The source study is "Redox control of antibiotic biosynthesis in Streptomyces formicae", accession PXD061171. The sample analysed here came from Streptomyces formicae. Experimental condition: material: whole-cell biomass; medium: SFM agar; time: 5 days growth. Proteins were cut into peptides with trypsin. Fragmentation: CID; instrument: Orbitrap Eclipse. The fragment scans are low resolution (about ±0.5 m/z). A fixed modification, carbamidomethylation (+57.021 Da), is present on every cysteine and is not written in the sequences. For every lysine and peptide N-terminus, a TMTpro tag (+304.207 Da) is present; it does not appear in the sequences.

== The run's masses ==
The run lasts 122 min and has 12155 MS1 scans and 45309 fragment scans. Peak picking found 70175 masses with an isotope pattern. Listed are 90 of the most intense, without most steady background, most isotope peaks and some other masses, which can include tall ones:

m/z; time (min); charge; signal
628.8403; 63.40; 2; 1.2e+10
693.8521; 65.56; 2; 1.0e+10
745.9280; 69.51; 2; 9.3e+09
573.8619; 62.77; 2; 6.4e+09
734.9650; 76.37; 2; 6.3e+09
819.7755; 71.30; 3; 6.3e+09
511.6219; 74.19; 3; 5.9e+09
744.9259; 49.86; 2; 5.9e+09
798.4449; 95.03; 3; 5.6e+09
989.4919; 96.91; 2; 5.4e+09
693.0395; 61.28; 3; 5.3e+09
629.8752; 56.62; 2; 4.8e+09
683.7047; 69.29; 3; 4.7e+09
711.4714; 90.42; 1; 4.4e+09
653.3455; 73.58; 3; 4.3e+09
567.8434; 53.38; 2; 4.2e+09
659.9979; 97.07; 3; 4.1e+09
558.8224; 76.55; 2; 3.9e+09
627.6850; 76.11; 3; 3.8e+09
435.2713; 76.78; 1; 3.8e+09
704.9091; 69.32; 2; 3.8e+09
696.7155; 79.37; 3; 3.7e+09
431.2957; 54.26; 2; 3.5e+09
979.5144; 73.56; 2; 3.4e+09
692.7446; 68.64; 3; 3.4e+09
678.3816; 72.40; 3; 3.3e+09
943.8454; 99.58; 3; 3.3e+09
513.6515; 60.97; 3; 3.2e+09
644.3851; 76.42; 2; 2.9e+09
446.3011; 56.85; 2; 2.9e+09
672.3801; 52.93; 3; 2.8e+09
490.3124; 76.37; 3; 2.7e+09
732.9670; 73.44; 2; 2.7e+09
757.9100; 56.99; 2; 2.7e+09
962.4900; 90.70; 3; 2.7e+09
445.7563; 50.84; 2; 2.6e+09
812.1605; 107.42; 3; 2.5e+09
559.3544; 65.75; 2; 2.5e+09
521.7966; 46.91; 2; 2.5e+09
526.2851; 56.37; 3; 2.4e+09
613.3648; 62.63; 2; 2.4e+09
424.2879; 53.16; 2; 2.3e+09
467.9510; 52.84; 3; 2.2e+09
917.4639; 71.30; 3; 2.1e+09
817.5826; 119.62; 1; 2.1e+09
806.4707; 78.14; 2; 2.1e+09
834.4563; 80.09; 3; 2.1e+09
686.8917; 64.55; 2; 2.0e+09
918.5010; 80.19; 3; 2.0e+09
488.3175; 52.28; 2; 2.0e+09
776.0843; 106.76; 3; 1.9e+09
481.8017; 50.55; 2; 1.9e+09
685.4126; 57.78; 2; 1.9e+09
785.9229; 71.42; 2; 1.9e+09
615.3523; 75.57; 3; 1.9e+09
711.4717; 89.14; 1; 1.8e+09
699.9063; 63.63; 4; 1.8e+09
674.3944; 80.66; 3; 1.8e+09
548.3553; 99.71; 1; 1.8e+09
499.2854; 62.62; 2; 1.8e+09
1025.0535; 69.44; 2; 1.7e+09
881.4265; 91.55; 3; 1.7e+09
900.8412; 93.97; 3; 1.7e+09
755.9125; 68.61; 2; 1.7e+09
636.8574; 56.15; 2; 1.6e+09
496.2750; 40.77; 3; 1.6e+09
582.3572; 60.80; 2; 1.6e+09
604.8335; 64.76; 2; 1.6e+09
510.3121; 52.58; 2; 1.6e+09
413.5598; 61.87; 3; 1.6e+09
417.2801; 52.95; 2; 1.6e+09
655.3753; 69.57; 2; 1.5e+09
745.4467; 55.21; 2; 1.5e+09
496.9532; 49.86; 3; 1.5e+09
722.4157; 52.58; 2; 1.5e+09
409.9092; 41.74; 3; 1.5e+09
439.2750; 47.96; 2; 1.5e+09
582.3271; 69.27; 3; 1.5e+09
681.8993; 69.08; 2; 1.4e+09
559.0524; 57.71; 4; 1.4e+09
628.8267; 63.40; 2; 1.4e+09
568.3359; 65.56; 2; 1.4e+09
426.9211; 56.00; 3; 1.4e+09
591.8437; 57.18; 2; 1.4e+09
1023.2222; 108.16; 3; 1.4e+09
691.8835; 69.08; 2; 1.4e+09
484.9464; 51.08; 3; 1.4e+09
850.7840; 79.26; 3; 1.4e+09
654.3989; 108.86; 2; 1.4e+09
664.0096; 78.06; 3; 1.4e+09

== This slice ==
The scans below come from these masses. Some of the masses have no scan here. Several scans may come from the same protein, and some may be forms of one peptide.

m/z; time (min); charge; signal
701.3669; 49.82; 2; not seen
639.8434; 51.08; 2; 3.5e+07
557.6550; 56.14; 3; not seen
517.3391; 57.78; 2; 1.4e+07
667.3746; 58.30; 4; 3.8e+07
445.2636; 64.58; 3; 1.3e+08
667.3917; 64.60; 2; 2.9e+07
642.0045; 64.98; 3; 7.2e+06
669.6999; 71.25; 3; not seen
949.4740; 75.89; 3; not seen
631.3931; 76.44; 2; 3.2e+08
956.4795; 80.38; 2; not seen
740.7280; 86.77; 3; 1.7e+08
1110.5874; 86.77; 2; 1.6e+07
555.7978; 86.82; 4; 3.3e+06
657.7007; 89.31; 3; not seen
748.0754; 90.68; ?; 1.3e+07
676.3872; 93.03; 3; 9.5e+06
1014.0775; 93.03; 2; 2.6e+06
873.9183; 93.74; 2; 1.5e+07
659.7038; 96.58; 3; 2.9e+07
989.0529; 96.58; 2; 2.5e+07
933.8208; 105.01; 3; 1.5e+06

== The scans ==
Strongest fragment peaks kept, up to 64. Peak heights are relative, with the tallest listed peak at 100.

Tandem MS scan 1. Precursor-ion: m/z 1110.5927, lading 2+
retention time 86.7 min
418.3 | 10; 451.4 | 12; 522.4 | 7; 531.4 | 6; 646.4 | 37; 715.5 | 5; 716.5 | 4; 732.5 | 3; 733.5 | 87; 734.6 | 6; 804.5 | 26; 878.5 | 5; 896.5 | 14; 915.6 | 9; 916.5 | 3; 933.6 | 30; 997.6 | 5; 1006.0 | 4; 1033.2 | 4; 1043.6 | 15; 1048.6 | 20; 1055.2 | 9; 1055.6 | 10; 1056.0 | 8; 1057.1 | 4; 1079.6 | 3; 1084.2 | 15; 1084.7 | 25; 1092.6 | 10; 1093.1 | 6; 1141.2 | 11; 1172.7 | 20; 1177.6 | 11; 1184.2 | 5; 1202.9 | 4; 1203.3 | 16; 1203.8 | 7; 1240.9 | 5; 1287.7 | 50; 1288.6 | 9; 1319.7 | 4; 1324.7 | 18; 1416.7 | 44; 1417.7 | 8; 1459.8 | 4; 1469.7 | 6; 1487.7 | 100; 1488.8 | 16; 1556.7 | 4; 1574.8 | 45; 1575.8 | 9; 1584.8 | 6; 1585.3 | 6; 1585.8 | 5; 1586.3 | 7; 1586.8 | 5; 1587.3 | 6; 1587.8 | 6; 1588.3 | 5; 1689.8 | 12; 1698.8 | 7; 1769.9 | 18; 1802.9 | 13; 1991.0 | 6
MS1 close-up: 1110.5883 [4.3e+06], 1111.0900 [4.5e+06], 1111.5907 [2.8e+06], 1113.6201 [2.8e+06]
ID: LLDSYFEDEAPNAK [0.99]
Protein: Glycine--tRNA ligase (glyQS, A0A291Q815)
Interpreted peaks: y1 451.4; y2 522.4; y5 804.5; y6 933.6; y7 1048.6; y8 1177.6; y9 1324.7; y10 1487.7; y11 1574.8; y12 1689.8; y13 1802.9; b1 418.3; b2 531.4; b3 646.4; b5 896.5; b6 1043.6; b7 1172.7; b8 1287.7; b9 1416.7; b11 1584.8; b12 1698.8; b13 1769.9; y6-H2O 915.6; b5-H2O 878.5; a10 1459.8; y4 or b4 733.5; b8 M+1 1288.6; b9 M+1 1417.7; y10 M+1 1488.8; y11 M+1 1575.8

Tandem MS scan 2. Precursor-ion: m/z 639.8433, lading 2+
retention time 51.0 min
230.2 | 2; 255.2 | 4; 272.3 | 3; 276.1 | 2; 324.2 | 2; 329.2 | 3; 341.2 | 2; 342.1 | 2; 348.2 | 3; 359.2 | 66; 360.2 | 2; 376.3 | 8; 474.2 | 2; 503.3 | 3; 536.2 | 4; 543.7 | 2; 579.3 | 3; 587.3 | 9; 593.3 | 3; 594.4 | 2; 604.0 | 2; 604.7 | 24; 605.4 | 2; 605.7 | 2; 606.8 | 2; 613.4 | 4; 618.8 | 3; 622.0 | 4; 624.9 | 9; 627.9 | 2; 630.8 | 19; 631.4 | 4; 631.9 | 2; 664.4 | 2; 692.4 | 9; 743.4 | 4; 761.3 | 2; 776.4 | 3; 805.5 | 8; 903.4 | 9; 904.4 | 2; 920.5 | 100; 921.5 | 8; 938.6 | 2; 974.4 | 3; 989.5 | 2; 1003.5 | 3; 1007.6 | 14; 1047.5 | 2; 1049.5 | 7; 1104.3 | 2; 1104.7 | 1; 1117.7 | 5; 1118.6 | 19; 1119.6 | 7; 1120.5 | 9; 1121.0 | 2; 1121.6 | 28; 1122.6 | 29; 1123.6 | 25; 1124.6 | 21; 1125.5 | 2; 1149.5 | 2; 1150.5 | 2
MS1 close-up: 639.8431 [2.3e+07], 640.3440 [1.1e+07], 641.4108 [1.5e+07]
ID: ACGVLDSPR [0.99]
Protein: Uncharacterized protein (KY5_6096, A0A291QI10)
Interpreted peaks: y2 272.3; y3 359.2; y5 587.3; y7 743.4; y8 903.4; b1 376.3; b2 536.2; b3 593.3; b4 692.4; b5 805.5; b6 920.5; b7 1007.6; y2-NH3 255.2; y3-NH3 342.1; b7-H2O 989.5; a1 348.2; p-H2O²⁺ 630.8; y3 M+1 360.2; y8 M+1 904.4; b6 M+1 921.5

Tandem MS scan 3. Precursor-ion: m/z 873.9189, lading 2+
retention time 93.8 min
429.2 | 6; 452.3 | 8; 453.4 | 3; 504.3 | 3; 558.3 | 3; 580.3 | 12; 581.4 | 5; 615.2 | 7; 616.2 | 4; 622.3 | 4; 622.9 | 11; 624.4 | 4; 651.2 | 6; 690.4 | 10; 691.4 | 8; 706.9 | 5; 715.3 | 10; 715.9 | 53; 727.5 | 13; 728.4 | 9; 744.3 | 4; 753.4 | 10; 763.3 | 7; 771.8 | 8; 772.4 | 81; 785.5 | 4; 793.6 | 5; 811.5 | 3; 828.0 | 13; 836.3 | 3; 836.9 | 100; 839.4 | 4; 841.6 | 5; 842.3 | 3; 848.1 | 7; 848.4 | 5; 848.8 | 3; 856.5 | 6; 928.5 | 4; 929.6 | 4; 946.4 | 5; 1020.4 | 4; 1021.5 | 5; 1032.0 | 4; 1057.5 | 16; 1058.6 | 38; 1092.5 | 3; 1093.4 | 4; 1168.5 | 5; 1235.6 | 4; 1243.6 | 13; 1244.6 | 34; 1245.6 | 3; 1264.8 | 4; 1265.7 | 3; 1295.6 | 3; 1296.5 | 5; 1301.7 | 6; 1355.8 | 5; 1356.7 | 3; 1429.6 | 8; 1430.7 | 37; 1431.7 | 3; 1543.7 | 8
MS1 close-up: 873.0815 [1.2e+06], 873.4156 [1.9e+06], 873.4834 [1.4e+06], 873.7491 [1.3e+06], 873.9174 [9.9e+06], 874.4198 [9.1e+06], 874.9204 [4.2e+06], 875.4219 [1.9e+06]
ID: FQFGGSEWGELEG [0.90]
Protein: Glycine--tRNA ligase (glyQS, A0A291Q815)
Interpreted peaks: y5 504.3; y6 690.4; y10 1020.4; y12 1295.6; b1 452.3; b2 580.3; b3 727.5; b5 841.6; b6 928.5; b7 1057.5; b8 1243.6; b10 1429.6; y4-H2O 429.2; b1 M+1 453.4; b2 M+1 581.4

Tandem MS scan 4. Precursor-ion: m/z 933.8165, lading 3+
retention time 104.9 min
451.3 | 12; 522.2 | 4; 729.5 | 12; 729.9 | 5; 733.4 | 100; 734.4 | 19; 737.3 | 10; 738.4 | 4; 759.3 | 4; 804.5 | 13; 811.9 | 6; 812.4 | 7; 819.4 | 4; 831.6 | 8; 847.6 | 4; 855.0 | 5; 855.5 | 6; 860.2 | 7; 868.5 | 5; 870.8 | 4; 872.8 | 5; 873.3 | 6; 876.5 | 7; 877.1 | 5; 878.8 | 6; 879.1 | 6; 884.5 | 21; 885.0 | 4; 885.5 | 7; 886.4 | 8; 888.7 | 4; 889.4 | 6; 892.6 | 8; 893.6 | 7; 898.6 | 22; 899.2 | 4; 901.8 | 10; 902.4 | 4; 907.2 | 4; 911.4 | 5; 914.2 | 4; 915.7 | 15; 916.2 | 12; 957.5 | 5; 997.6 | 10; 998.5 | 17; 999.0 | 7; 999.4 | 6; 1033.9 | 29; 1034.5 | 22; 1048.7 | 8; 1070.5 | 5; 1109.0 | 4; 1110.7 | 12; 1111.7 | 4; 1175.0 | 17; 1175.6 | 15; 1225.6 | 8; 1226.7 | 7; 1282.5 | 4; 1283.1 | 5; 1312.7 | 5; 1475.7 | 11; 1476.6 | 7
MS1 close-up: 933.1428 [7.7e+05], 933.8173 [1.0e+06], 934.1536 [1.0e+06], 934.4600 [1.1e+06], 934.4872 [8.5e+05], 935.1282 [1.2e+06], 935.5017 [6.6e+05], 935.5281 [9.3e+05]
Compared with scan 1, this peptide measures about 579.26 Da heavier. Shared peaks include scan 1's y1, y5 and y7. Shifted by that mass: scan 1's b1 to 997.6 (b6 here), b2 to 1110.7 (b7 here), b3 to 1225.6 (b8 here), b5 to 1475.7 (b10 here).
ID: TM(+15.99)LAFLLDSYFEDEAPNAK [0.99]
Protein: Glycine--tRNA ligase (glyQS, A0A291Q815)
Interpreted peaks: y1 451.3; y4 733.4; y5 804.5; y7 1048.7; y13²⁺ 901.8; b4 737.3; b5 884.5; b6 997.6; b7 1110.7; b8 1225.6; b9 1312.7; b10 1475.7; b11²⁺ 811.9; b12²⁺ 876.5; b14²⁺ 998.5; b15²⁺ 1033.9; b18²⁺ 1175.0; b10-H2O²⁺ 729.5; y4 M+1 734.4; b7 M+1 1111.7; b8 M+1 1226.7; b10 M+1 1476.6

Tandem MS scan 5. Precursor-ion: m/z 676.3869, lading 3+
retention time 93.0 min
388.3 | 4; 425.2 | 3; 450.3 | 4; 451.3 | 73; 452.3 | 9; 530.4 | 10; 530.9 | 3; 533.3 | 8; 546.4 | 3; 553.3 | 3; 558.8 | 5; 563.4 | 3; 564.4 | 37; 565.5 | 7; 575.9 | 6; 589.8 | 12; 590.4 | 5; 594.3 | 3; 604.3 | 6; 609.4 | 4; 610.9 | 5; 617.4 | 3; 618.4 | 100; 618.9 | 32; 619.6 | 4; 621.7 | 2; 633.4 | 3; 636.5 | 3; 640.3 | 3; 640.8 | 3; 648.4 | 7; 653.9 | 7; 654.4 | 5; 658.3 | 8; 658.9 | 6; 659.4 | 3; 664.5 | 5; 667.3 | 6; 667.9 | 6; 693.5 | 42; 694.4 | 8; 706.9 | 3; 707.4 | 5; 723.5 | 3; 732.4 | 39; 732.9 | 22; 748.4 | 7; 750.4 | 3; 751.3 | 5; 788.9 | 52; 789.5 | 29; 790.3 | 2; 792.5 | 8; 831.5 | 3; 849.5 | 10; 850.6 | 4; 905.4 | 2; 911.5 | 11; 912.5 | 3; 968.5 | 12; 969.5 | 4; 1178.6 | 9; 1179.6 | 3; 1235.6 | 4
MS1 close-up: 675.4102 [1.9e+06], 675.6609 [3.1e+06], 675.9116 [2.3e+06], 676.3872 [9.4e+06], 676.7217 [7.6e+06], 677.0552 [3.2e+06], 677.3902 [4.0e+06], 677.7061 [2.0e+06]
ID: AAWDYGPLGVELK [0.99]
Protein: Glycine--tRNA ligase (glyQS, A0A291Q815)
Interpreted peaks: y1 451.3; y2 564.4; y3 693.5; y4 792.5; y5 849.5; y7²⁺ 530.4; y8²⁺ 558.8; b3 633.4; b4 748.4; b5 911.5; b6 968.5; b7²⁺ 533.3; b8 1178.6; b8²⁺ 589.8; b9 1235.6; b9²⁺ 618.4; b10²⁺ 667.9; b11²⁺ 732.4; b12²⁺ 788.9; y2-H2O 546.4; y5-H2O 831.5; y1 M+1 452.3; y2 M+1 565.5; y3 M+1 694.4; y5 M+1 850.6; b5 M+1 912.5; b6 M+1 969.5; b8 M+1 1179.6

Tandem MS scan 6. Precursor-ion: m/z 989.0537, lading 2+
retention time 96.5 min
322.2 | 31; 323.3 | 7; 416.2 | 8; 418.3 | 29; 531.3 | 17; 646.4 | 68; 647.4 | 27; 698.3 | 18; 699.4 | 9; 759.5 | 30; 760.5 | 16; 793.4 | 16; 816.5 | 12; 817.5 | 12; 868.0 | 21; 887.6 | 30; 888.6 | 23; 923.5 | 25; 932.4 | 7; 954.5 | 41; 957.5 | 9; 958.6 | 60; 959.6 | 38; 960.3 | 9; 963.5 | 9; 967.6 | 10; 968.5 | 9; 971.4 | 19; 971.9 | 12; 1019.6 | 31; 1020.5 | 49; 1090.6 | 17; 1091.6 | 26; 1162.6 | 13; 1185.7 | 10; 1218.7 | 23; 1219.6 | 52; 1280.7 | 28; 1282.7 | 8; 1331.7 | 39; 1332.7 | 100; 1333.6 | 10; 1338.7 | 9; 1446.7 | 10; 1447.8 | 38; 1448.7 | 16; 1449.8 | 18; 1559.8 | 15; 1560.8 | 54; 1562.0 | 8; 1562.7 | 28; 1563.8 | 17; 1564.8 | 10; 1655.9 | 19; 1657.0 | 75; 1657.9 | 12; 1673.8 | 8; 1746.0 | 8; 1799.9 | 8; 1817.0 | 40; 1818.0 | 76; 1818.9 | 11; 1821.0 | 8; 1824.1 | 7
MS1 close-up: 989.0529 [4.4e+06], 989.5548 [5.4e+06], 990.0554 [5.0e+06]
ID: LLDLGAAPEAATLDFR [0.99]
Protein: Glyoxalase-like domain-containing protein (KY5_4735c, A0A291QE69)
Interpreted peaks: y2 322.2; y7 793.4; y9 1019.6; y10 1090.6; y12 1218.7; y13 1331.7; y14 1446.7; y15 1559.8; b1 418.3; b2 531.3; b3 646.4; b4 759.5; b5 816.5; b6 887.6; b7 958.6; b14 1655.9; b3 M+1 647.4; b4 M+1 760.5; b7 M+1 959.6

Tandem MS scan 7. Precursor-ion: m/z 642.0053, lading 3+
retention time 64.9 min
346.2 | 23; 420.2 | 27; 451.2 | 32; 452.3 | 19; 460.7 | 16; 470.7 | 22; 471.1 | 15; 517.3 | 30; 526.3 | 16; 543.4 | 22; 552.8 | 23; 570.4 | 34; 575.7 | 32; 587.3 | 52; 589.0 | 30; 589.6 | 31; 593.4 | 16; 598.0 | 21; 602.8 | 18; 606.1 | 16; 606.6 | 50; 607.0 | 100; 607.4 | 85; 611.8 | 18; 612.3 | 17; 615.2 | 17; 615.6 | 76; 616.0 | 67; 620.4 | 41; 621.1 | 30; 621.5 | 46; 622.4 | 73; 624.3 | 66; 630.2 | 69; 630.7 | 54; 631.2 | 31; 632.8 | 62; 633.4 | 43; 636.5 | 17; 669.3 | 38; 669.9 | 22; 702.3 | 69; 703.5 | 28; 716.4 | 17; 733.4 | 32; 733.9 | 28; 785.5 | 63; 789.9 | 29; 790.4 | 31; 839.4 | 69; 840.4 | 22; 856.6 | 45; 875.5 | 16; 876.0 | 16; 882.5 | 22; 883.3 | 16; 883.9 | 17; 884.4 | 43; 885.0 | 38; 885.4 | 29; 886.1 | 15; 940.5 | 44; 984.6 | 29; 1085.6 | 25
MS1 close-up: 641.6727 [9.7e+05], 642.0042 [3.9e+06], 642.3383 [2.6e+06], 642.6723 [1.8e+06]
ID: FLGYAQTHDQIGNR [0.99]
Protein: Malto-oligosyltrehalose trehalohydrolase (treZ, A0ABY3WH95)
Interpreted peaks: y3 346.2; y5 587.3; y6 702.3; y7 839.4; y7²⁺ 420.2; y8 940.5; y8²⁺ 470.7; y10²⁺ 570.4; b3 622.4; b4 785.5; b5 856.6; b6 984.6; b7 1085.6; b7²⁺ 543.4; b8²⁺ 611.8; b9²⁺ 669.3; b10²⁺ 733.4; b11²⁺ 790.4; b13²⁺ 875.5; b8-H2O²⁺ 602.8; y6 M+1 703.5; y7 M+1 840.4

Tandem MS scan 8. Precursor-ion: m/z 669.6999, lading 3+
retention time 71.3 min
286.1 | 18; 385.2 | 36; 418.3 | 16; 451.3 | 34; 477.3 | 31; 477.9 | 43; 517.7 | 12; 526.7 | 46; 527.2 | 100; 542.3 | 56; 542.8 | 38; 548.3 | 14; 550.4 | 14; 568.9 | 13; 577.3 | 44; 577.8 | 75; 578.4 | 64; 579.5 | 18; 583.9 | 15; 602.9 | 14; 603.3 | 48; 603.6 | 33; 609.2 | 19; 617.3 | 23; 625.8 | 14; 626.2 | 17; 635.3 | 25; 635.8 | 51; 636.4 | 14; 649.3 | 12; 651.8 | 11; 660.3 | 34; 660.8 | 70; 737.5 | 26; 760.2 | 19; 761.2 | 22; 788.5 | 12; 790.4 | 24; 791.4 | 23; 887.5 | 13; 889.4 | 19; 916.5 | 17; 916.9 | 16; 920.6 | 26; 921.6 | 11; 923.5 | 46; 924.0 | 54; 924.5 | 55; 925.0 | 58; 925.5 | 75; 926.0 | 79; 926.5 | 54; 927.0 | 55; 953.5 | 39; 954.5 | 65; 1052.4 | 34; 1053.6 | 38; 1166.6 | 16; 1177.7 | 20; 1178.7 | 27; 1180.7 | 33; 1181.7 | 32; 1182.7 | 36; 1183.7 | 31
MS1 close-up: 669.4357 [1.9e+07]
ID: AVFDADEAFKER via the M+1 peak [0.40]
Protein: Arginine--tRNA ligase (argS, A0A291QCZ5), if the peptide is right
Interpreted peaks: y5 954.5; y6²⁺ 542.3; y8²⁺ 635.3; b4 737.5; b6 923.5; b7 1052.4; b7²⁺ 527.2; b11²⁺ 916.5; y2-H2O 286.1; b5-H2O 790.4

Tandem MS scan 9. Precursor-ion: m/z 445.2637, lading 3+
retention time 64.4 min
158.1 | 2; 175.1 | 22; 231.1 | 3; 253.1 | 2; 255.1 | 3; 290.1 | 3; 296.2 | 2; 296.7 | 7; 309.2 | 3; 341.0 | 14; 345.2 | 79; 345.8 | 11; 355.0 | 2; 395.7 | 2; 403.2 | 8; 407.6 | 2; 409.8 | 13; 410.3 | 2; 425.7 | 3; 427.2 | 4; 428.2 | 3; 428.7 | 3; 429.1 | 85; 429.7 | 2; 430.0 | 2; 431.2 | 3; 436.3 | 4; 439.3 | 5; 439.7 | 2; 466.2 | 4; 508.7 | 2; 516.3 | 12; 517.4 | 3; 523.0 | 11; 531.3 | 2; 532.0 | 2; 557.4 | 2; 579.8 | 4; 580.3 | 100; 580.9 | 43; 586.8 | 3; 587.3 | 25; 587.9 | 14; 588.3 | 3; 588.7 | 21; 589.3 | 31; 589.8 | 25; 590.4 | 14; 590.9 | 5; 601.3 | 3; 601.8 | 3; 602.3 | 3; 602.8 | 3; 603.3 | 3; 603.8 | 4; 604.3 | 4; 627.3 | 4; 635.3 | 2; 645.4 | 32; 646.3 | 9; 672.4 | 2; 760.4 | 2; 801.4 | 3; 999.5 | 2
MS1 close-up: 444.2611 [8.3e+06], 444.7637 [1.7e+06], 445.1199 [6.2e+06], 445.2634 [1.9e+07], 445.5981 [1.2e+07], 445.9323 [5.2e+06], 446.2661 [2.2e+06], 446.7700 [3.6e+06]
ID: RLDELIDR [0.99]
Protein: Adenylosuccinate lyase (KY5_0401, A0A291Q115)
Interpreted peaks: y1 175.1; y2 290.1; y3 403.2; y4 516.3; y5 645.4; y6 760.4; b3²⁺ 345.2; b4²⁺ 409.8; b5²⁺ 466.2; b6²⁺ 523.0; b7²⁺ 580.3; y1-NH3 158.1; b3-NH3 672.4; y4 M+1 517.4; y5 M+1 646.3

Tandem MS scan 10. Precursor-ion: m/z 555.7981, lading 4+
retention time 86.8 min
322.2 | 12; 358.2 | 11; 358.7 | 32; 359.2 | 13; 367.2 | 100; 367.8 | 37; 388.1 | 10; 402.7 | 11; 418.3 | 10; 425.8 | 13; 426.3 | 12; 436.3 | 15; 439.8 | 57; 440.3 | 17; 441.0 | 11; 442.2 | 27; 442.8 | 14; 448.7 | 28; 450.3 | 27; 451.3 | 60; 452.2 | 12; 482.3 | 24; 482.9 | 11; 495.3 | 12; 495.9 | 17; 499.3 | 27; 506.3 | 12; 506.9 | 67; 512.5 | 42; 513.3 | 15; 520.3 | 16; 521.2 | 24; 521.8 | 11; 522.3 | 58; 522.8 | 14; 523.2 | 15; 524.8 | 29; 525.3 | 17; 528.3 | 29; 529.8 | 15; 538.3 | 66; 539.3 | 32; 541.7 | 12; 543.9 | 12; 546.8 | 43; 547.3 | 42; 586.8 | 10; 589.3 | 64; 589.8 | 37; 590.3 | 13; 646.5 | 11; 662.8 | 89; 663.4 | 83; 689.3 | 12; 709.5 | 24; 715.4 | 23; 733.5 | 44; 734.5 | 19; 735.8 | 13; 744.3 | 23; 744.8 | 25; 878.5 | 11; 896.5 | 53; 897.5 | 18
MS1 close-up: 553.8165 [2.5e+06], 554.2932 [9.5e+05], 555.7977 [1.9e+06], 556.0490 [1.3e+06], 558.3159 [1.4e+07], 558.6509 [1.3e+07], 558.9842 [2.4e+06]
Same neutral mass as scan 1, at another charge and at about the same time. Recurring here: that scan's b1, b3, b5, y1 and y2.
ID: LLDSYFEDEAPNAK [0.99]
Protein: Glycine--tRNA ligase (glyQS, A0A291Q815)
Interpreted peaks: y1 451.3; y2 522.3; y7²⁺ 524.8; y8²⁺ 589.3; y9²⁺ 662.8; b1 418.3; b3 646.5; b5 896.5; b7²⁺ 586.8; b5-H2O 878.5; y4²⁺ or b4²⁺ 367.2; b4-H2O or y4-H2O 715.4; y4 or b4 733.5; y10²⁺ or b10²⁺ 744.3; y1 M+1 452.2; b5 M+1 897.5

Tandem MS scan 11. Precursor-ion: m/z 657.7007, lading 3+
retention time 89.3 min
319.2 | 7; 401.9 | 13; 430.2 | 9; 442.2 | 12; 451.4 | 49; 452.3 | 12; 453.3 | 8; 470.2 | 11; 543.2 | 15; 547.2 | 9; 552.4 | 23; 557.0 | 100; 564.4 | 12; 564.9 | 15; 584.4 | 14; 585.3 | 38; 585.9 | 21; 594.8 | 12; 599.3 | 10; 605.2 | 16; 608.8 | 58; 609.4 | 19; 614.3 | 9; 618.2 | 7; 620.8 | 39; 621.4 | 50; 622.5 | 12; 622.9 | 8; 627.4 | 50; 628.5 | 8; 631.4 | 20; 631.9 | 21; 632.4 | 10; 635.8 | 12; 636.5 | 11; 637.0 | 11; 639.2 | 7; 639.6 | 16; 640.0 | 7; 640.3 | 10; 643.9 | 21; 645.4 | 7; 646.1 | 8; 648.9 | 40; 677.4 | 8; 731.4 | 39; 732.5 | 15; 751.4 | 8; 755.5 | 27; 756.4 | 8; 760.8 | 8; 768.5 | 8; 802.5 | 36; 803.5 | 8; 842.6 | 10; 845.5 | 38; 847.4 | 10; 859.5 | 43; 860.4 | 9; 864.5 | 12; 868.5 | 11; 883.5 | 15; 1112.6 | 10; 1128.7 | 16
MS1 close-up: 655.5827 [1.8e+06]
ID: DDPVAGPFIQPELLR [0.99]
Protein: Heme oxygenase (KY5_2267, A0A291Q719)
Interpreted peaks: y5 627.4; y6 755.5; y7 868.5; y9 1112.6; y9²⁺ 557.0; y10²⁺ 585.3; y11²⁺ 620.8; b4 731.4; b5 802.5; b6 859.5; b8²⁺ 552.4; b9²⁺ 608.8; b13²⁺ 842.6; b3-H2O 614.3; y5 M+1 628.5; b4 M+1 732.5; y6 M+1 756.4; b5 M+1 803.5; b6 M+1 860.4

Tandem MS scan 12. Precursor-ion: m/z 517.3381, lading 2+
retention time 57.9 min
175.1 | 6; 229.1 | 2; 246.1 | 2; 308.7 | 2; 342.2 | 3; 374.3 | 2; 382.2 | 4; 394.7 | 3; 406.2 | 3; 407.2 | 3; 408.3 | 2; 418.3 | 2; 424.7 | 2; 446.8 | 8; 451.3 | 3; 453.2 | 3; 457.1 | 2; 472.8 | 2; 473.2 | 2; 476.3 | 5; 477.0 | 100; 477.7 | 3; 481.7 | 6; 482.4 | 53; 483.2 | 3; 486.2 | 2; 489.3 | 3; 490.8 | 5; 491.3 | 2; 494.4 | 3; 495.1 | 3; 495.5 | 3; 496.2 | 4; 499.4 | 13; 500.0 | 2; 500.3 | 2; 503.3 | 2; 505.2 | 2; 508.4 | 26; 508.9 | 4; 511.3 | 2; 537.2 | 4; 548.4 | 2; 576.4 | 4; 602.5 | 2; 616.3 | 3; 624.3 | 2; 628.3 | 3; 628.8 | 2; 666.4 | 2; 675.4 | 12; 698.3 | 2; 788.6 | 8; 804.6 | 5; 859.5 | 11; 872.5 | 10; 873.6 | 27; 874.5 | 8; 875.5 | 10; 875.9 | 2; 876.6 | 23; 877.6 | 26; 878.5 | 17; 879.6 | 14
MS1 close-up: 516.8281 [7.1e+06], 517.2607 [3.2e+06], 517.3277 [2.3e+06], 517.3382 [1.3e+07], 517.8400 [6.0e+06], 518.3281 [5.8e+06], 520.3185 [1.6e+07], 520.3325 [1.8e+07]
ID: TVAVLAR [0.95]
Protein: Adenylosuccinate lyase (KY5_0401, A0A291Q115)
Interpreted peaks: y1 175.1; y6 628.3; b1 406.2; b3 576.4; b4 675.4; b5 788.6; b6 859.5; y2-NH3 229.1; y3-NH3 342.2; y5-H2O 511.3; a3 548.4; p-H2O²⁺ 508.4

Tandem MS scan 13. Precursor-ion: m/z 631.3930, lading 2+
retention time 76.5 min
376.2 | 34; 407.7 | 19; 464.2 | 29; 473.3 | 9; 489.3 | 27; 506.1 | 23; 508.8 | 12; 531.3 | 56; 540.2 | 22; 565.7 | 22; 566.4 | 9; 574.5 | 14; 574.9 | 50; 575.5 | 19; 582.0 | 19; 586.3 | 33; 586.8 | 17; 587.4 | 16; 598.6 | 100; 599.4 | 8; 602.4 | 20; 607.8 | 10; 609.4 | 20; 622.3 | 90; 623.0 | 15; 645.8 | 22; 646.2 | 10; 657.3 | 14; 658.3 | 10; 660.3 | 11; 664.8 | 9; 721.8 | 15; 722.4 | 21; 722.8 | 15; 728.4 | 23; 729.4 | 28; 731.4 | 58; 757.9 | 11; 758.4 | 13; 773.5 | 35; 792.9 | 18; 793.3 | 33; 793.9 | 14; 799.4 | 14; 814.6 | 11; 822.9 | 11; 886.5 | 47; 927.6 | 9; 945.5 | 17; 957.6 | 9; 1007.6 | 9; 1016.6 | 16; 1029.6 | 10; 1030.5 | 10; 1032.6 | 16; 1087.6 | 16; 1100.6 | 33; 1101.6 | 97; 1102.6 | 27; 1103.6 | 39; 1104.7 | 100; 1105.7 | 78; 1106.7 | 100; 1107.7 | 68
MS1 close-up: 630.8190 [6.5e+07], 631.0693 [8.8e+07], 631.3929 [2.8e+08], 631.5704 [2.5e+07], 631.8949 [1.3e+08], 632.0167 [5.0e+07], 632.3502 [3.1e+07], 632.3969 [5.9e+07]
ID: AIIETLAAR [0.99]
Protein: Arginine--tRNA ligase (argS, A0A291QCZ5)
Interpreted peaks: y5 531.3; y6 660.3; y7 773.5; y8 886.5; b1 376.2; b2 489.3; b3 602.4; b4 731.4; b7 1016.6; b8 1087.6; b5-H2O 814.6; b6-H2O 927.6; a3 574.5; p-H2O²⁺ 622.3

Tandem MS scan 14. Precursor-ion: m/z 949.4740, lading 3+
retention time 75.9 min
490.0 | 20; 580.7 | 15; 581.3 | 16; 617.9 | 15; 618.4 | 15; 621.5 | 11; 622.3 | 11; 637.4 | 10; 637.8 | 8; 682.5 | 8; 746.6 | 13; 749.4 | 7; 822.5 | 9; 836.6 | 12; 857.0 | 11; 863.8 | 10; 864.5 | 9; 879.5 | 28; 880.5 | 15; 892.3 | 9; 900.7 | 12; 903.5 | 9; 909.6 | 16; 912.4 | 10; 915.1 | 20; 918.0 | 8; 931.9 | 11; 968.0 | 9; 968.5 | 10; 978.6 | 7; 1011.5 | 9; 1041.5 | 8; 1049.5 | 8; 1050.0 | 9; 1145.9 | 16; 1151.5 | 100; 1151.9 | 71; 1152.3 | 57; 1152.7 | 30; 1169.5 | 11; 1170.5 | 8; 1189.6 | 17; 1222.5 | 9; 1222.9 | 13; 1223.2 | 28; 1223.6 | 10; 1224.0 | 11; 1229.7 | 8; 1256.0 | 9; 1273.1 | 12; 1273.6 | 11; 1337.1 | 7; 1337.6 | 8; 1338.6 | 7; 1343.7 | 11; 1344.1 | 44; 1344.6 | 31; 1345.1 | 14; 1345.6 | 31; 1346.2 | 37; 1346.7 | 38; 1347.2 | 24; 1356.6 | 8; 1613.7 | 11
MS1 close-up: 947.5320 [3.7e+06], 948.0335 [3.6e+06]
ID: VKPGEDEQWQEYWMEQR [0.99]
Protein: Glycine--tRNA ligase (glyQS, A0A291Q815)
Interpreted peaks: y5 749.4; y6 912.4; y7 1041.5; y8 1169.5; y12²⁺ 864.5; y16²⁺ 1222.5; b2 836.6; b6²⁺ 617.9; b7²⁺ 682.5; b8²⁺ 746.6; b10²⁺ 903.5; b11²⁺ 968.5; b12²⁺ 1050.0; b15²⁺ 1273.1; b16²⁺ 1337.1; y9-H2O 1337.6; b7-NH3 1346.7; y8 M+1 1170.5

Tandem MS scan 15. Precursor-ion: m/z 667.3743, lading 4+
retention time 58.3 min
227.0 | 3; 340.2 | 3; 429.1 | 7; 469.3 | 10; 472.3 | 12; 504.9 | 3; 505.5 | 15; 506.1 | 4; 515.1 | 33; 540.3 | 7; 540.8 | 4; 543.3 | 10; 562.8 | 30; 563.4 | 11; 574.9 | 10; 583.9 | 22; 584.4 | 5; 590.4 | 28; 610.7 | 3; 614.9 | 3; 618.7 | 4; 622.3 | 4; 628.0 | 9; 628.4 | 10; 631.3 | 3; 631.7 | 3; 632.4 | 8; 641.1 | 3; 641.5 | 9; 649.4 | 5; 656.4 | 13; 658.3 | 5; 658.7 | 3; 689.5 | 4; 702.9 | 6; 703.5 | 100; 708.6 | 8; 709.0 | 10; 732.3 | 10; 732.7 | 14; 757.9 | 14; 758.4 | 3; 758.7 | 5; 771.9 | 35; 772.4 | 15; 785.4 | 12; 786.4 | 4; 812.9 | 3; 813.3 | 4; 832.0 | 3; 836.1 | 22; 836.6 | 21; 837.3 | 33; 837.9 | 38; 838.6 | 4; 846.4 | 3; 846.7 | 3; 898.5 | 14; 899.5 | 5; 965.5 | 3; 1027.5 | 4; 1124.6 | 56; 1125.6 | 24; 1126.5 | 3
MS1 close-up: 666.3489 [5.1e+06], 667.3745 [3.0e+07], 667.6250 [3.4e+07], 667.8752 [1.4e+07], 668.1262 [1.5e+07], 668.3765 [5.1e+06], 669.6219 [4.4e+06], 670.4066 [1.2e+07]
ID: KAEAASPAAHPELELAPAER [0.99]
Protein: Arginine--tRNA ligase (argS, A0A291QCZ5)
Interpreted peaks: y4 472.3; y5 543.3; y6 656.4; y7 785.4; y8 898.5; y9 1027.5; y10 1124.6; y10²⁺ 562.8; y11²⁺ 631.3; y19²⁺ 965.5; b4²⁺ 504.9; b6²⁺ 583.9; b7²⁺ 632.4; b9²⁺ 703.5; b10²⁺ 771.9; b10³⁺ 515.1; b12³⁺ 590.4; b13³⁺ 628.4; b15³⁺ 709.0; b16³⁺ 732.7; y7 M+1 786.4; y8 M+1 899.5; y10 M+1 1125.6

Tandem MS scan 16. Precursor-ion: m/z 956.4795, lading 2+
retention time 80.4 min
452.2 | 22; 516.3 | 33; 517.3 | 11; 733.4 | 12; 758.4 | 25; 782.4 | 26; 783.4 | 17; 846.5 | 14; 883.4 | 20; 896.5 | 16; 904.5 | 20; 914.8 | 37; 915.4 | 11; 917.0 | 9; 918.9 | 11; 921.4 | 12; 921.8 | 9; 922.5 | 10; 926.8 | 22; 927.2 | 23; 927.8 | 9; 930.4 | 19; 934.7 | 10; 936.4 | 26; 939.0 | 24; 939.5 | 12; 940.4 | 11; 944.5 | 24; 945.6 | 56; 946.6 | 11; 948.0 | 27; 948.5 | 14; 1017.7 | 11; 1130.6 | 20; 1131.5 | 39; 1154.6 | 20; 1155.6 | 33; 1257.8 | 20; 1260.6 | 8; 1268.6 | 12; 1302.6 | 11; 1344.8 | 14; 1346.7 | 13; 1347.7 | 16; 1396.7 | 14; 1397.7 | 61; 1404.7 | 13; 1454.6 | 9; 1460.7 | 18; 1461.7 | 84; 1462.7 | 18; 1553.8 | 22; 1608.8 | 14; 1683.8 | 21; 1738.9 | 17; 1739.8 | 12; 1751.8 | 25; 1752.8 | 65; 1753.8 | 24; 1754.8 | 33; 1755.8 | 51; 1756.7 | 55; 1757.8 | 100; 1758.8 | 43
ID: FGGSEWGELEGVANR [0.75]
Protein: Glycine--tRNA ligase (glyQS, A0A291Q815), if the peptide is right
Interpreted peaks: y5 516.3; y7 758.4; y9 944.5; y10 1130.6; y12 1346.7; y14 1460.7; b1 452.2; b5 782.4; b8 1154.6; b10 1396.7; y5 M+1 517.3; b5 M+1 783.4

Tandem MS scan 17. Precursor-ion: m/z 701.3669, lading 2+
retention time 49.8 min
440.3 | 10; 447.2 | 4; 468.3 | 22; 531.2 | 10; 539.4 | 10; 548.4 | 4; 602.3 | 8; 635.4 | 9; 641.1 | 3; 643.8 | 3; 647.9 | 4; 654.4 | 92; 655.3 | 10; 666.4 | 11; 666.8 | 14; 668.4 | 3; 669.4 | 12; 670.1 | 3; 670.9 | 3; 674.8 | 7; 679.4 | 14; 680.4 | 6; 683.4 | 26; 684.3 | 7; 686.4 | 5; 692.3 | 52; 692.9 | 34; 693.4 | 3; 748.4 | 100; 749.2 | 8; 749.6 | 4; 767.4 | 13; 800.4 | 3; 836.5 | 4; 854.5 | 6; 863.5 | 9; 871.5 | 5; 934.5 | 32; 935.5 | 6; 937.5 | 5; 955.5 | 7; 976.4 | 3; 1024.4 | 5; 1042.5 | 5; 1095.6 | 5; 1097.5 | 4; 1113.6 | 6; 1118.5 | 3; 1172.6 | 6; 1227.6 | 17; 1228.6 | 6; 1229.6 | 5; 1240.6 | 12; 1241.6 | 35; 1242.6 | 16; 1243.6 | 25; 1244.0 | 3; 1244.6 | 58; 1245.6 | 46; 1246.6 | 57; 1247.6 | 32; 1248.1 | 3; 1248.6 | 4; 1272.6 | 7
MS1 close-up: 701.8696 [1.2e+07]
ID: YADLSTSANR [0.99]
Protein: Arginine--tRNA ligase (argS, A0A291QCZ5)
Interpreted peaks: y4 447.2; y5 548.4; y6 635.4; y7 748.4; y8 863.5; y9 934.5; b1 468.3; b2 539.4; b3 654.4; b4 767.4; b5 854.5; b6 955.5; b7 1042.5; b8 1113.6; b9 1227.6; y5-NH3 531.2; b5-H2O 836.5; b6-H2O 937.5; b8-H2O 1095.6; a1 440.3; p-H2O²⁺ 692.3; b3 M+1 655.3; y9 M+1 935.5; b9 M+1 1228.6

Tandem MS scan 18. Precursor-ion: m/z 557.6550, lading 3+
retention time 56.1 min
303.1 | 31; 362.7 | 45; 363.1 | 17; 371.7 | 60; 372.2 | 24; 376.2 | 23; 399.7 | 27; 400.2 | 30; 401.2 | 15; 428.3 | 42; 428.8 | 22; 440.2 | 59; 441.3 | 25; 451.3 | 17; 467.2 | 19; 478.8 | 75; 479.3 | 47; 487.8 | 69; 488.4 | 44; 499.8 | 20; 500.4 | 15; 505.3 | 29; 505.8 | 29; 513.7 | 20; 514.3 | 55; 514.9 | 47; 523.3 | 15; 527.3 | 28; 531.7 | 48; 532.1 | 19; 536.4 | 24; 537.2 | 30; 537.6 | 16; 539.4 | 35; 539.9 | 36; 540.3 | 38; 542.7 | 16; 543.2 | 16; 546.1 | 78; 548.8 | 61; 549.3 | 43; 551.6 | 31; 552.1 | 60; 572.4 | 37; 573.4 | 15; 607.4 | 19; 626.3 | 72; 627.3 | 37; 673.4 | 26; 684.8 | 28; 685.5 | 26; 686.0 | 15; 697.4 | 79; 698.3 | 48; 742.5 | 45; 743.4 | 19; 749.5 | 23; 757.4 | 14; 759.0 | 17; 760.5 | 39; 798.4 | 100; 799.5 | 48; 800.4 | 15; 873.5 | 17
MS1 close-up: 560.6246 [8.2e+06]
ID: APVTSLTASVHQR [0.99]
Protein: Arginine--tRNA ligase (argS, A0A291QCZ5)
Interpreted peaks: y2 303.1; y3 440.2; y4 539.4; y5 626.3; y6 697.4; y7 798.4; y7²⁺ 399.7; y9²⁺ 499.8; b1 376.2; b3 572.4; b4 673.4; b5 760.5; b6 873.5; b7²⁺ 487.8; b8²⁺ 523.3; b11²⁺ 684.8; b5-H2O 742.5; b10-H2O²⁺ 607.4; p-H2O³⁺ 551.6; b3 M+1 573.4; y5 M+1 627.3; b5-H2O M+1 743.4; y7 M+1 799.5

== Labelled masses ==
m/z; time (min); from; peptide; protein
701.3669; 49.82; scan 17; YADLSTSANR; argS
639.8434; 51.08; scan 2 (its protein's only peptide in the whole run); ACGVLDSPR; Uncharacterized protein (A0A291QI10) (rests on one peptide)
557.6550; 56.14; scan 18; APVTSLTASVHQR; argS
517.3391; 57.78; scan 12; TVAVLAR; Adenylosuccinate lyase (A0A291Q115)
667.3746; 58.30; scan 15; KAEAASPAAHPELELAPAER; argS
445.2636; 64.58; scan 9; RLDELIDR; Adenylosuccinate lyase (A0A291Q115)
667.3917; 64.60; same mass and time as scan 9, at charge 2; RLDELIDR; Adenylosuccinate lyase (A0A291Q115)
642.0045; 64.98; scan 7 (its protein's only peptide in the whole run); FLGYAQTHDQIGNR; treZ (rests on one peptide)
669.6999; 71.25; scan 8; AVFDADEAFKER via the M+1 peak (only a guess); argS, if the peptide is right
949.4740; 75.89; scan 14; VKPGEDEQWQEYWMEQR; glyQS
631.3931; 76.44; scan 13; AIIETLAAR; argS
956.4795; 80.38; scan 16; FGGSEWGELEGVANR (uncertain); glyQS, if the peptide is right
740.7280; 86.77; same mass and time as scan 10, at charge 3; LLDSYFEDEAPNAK; glyQS
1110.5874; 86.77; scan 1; LLDSYFEDEAPNAK; glyQS
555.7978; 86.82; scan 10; LLDSYFEDEAPNAK; glyQS
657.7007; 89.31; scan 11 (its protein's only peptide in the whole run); DDPVAGPFIQPELLR; Heme oxygenase (A0A291Q719) (rests on one peptide)
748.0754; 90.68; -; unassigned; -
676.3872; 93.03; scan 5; AAWDYGPLGVELK; glyQS
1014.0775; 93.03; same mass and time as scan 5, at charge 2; AAWDYGPLGVELK; glyQS
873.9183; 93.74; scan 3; FQFGGSEWGELEG; glyQS
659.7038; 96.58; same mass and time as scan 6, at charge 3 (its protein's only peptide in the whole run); LLDLGAAPEAATLDFR; Glyoxalase-like domain-containing protein (A0A291QE69) (rests on one peptide)
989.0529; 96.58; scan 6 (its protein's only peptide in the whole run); LLDLGAAPEAATLDFR; Glyoxalase-like domain-containing protein (A0A291QE69) (rests on one peptide)
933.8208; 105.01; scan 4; TM(+15.99)LAFLLDSYFEDEAPNAK; glyQS

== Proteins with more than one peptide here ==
- Scans 1, 3, 4, 5, 10 and 14: 5 peptides of Glycine--tRNA ligase (glyQS, A0A291Q815). These scans cover residues 31-43, 218-234, 272-284 and 329-347 of its 460 residues. Scan 16 may belong here too.
- Scans 9 and 12: 2 peptides of Adenylosuccinate lyase (KY5_0401, A0A291Q115). These scans cover residues 132-138 and 182-189 of its 482 residues.
- Scans 13, 15, 17 and 18: 4 peptides of Arginine--tRNA ligase (argS, A0A291QCZ5). These scans cover residues 2-14, 93-101, 443-452 and 485-504 of its 587 residues. Scan 8 may belong here too.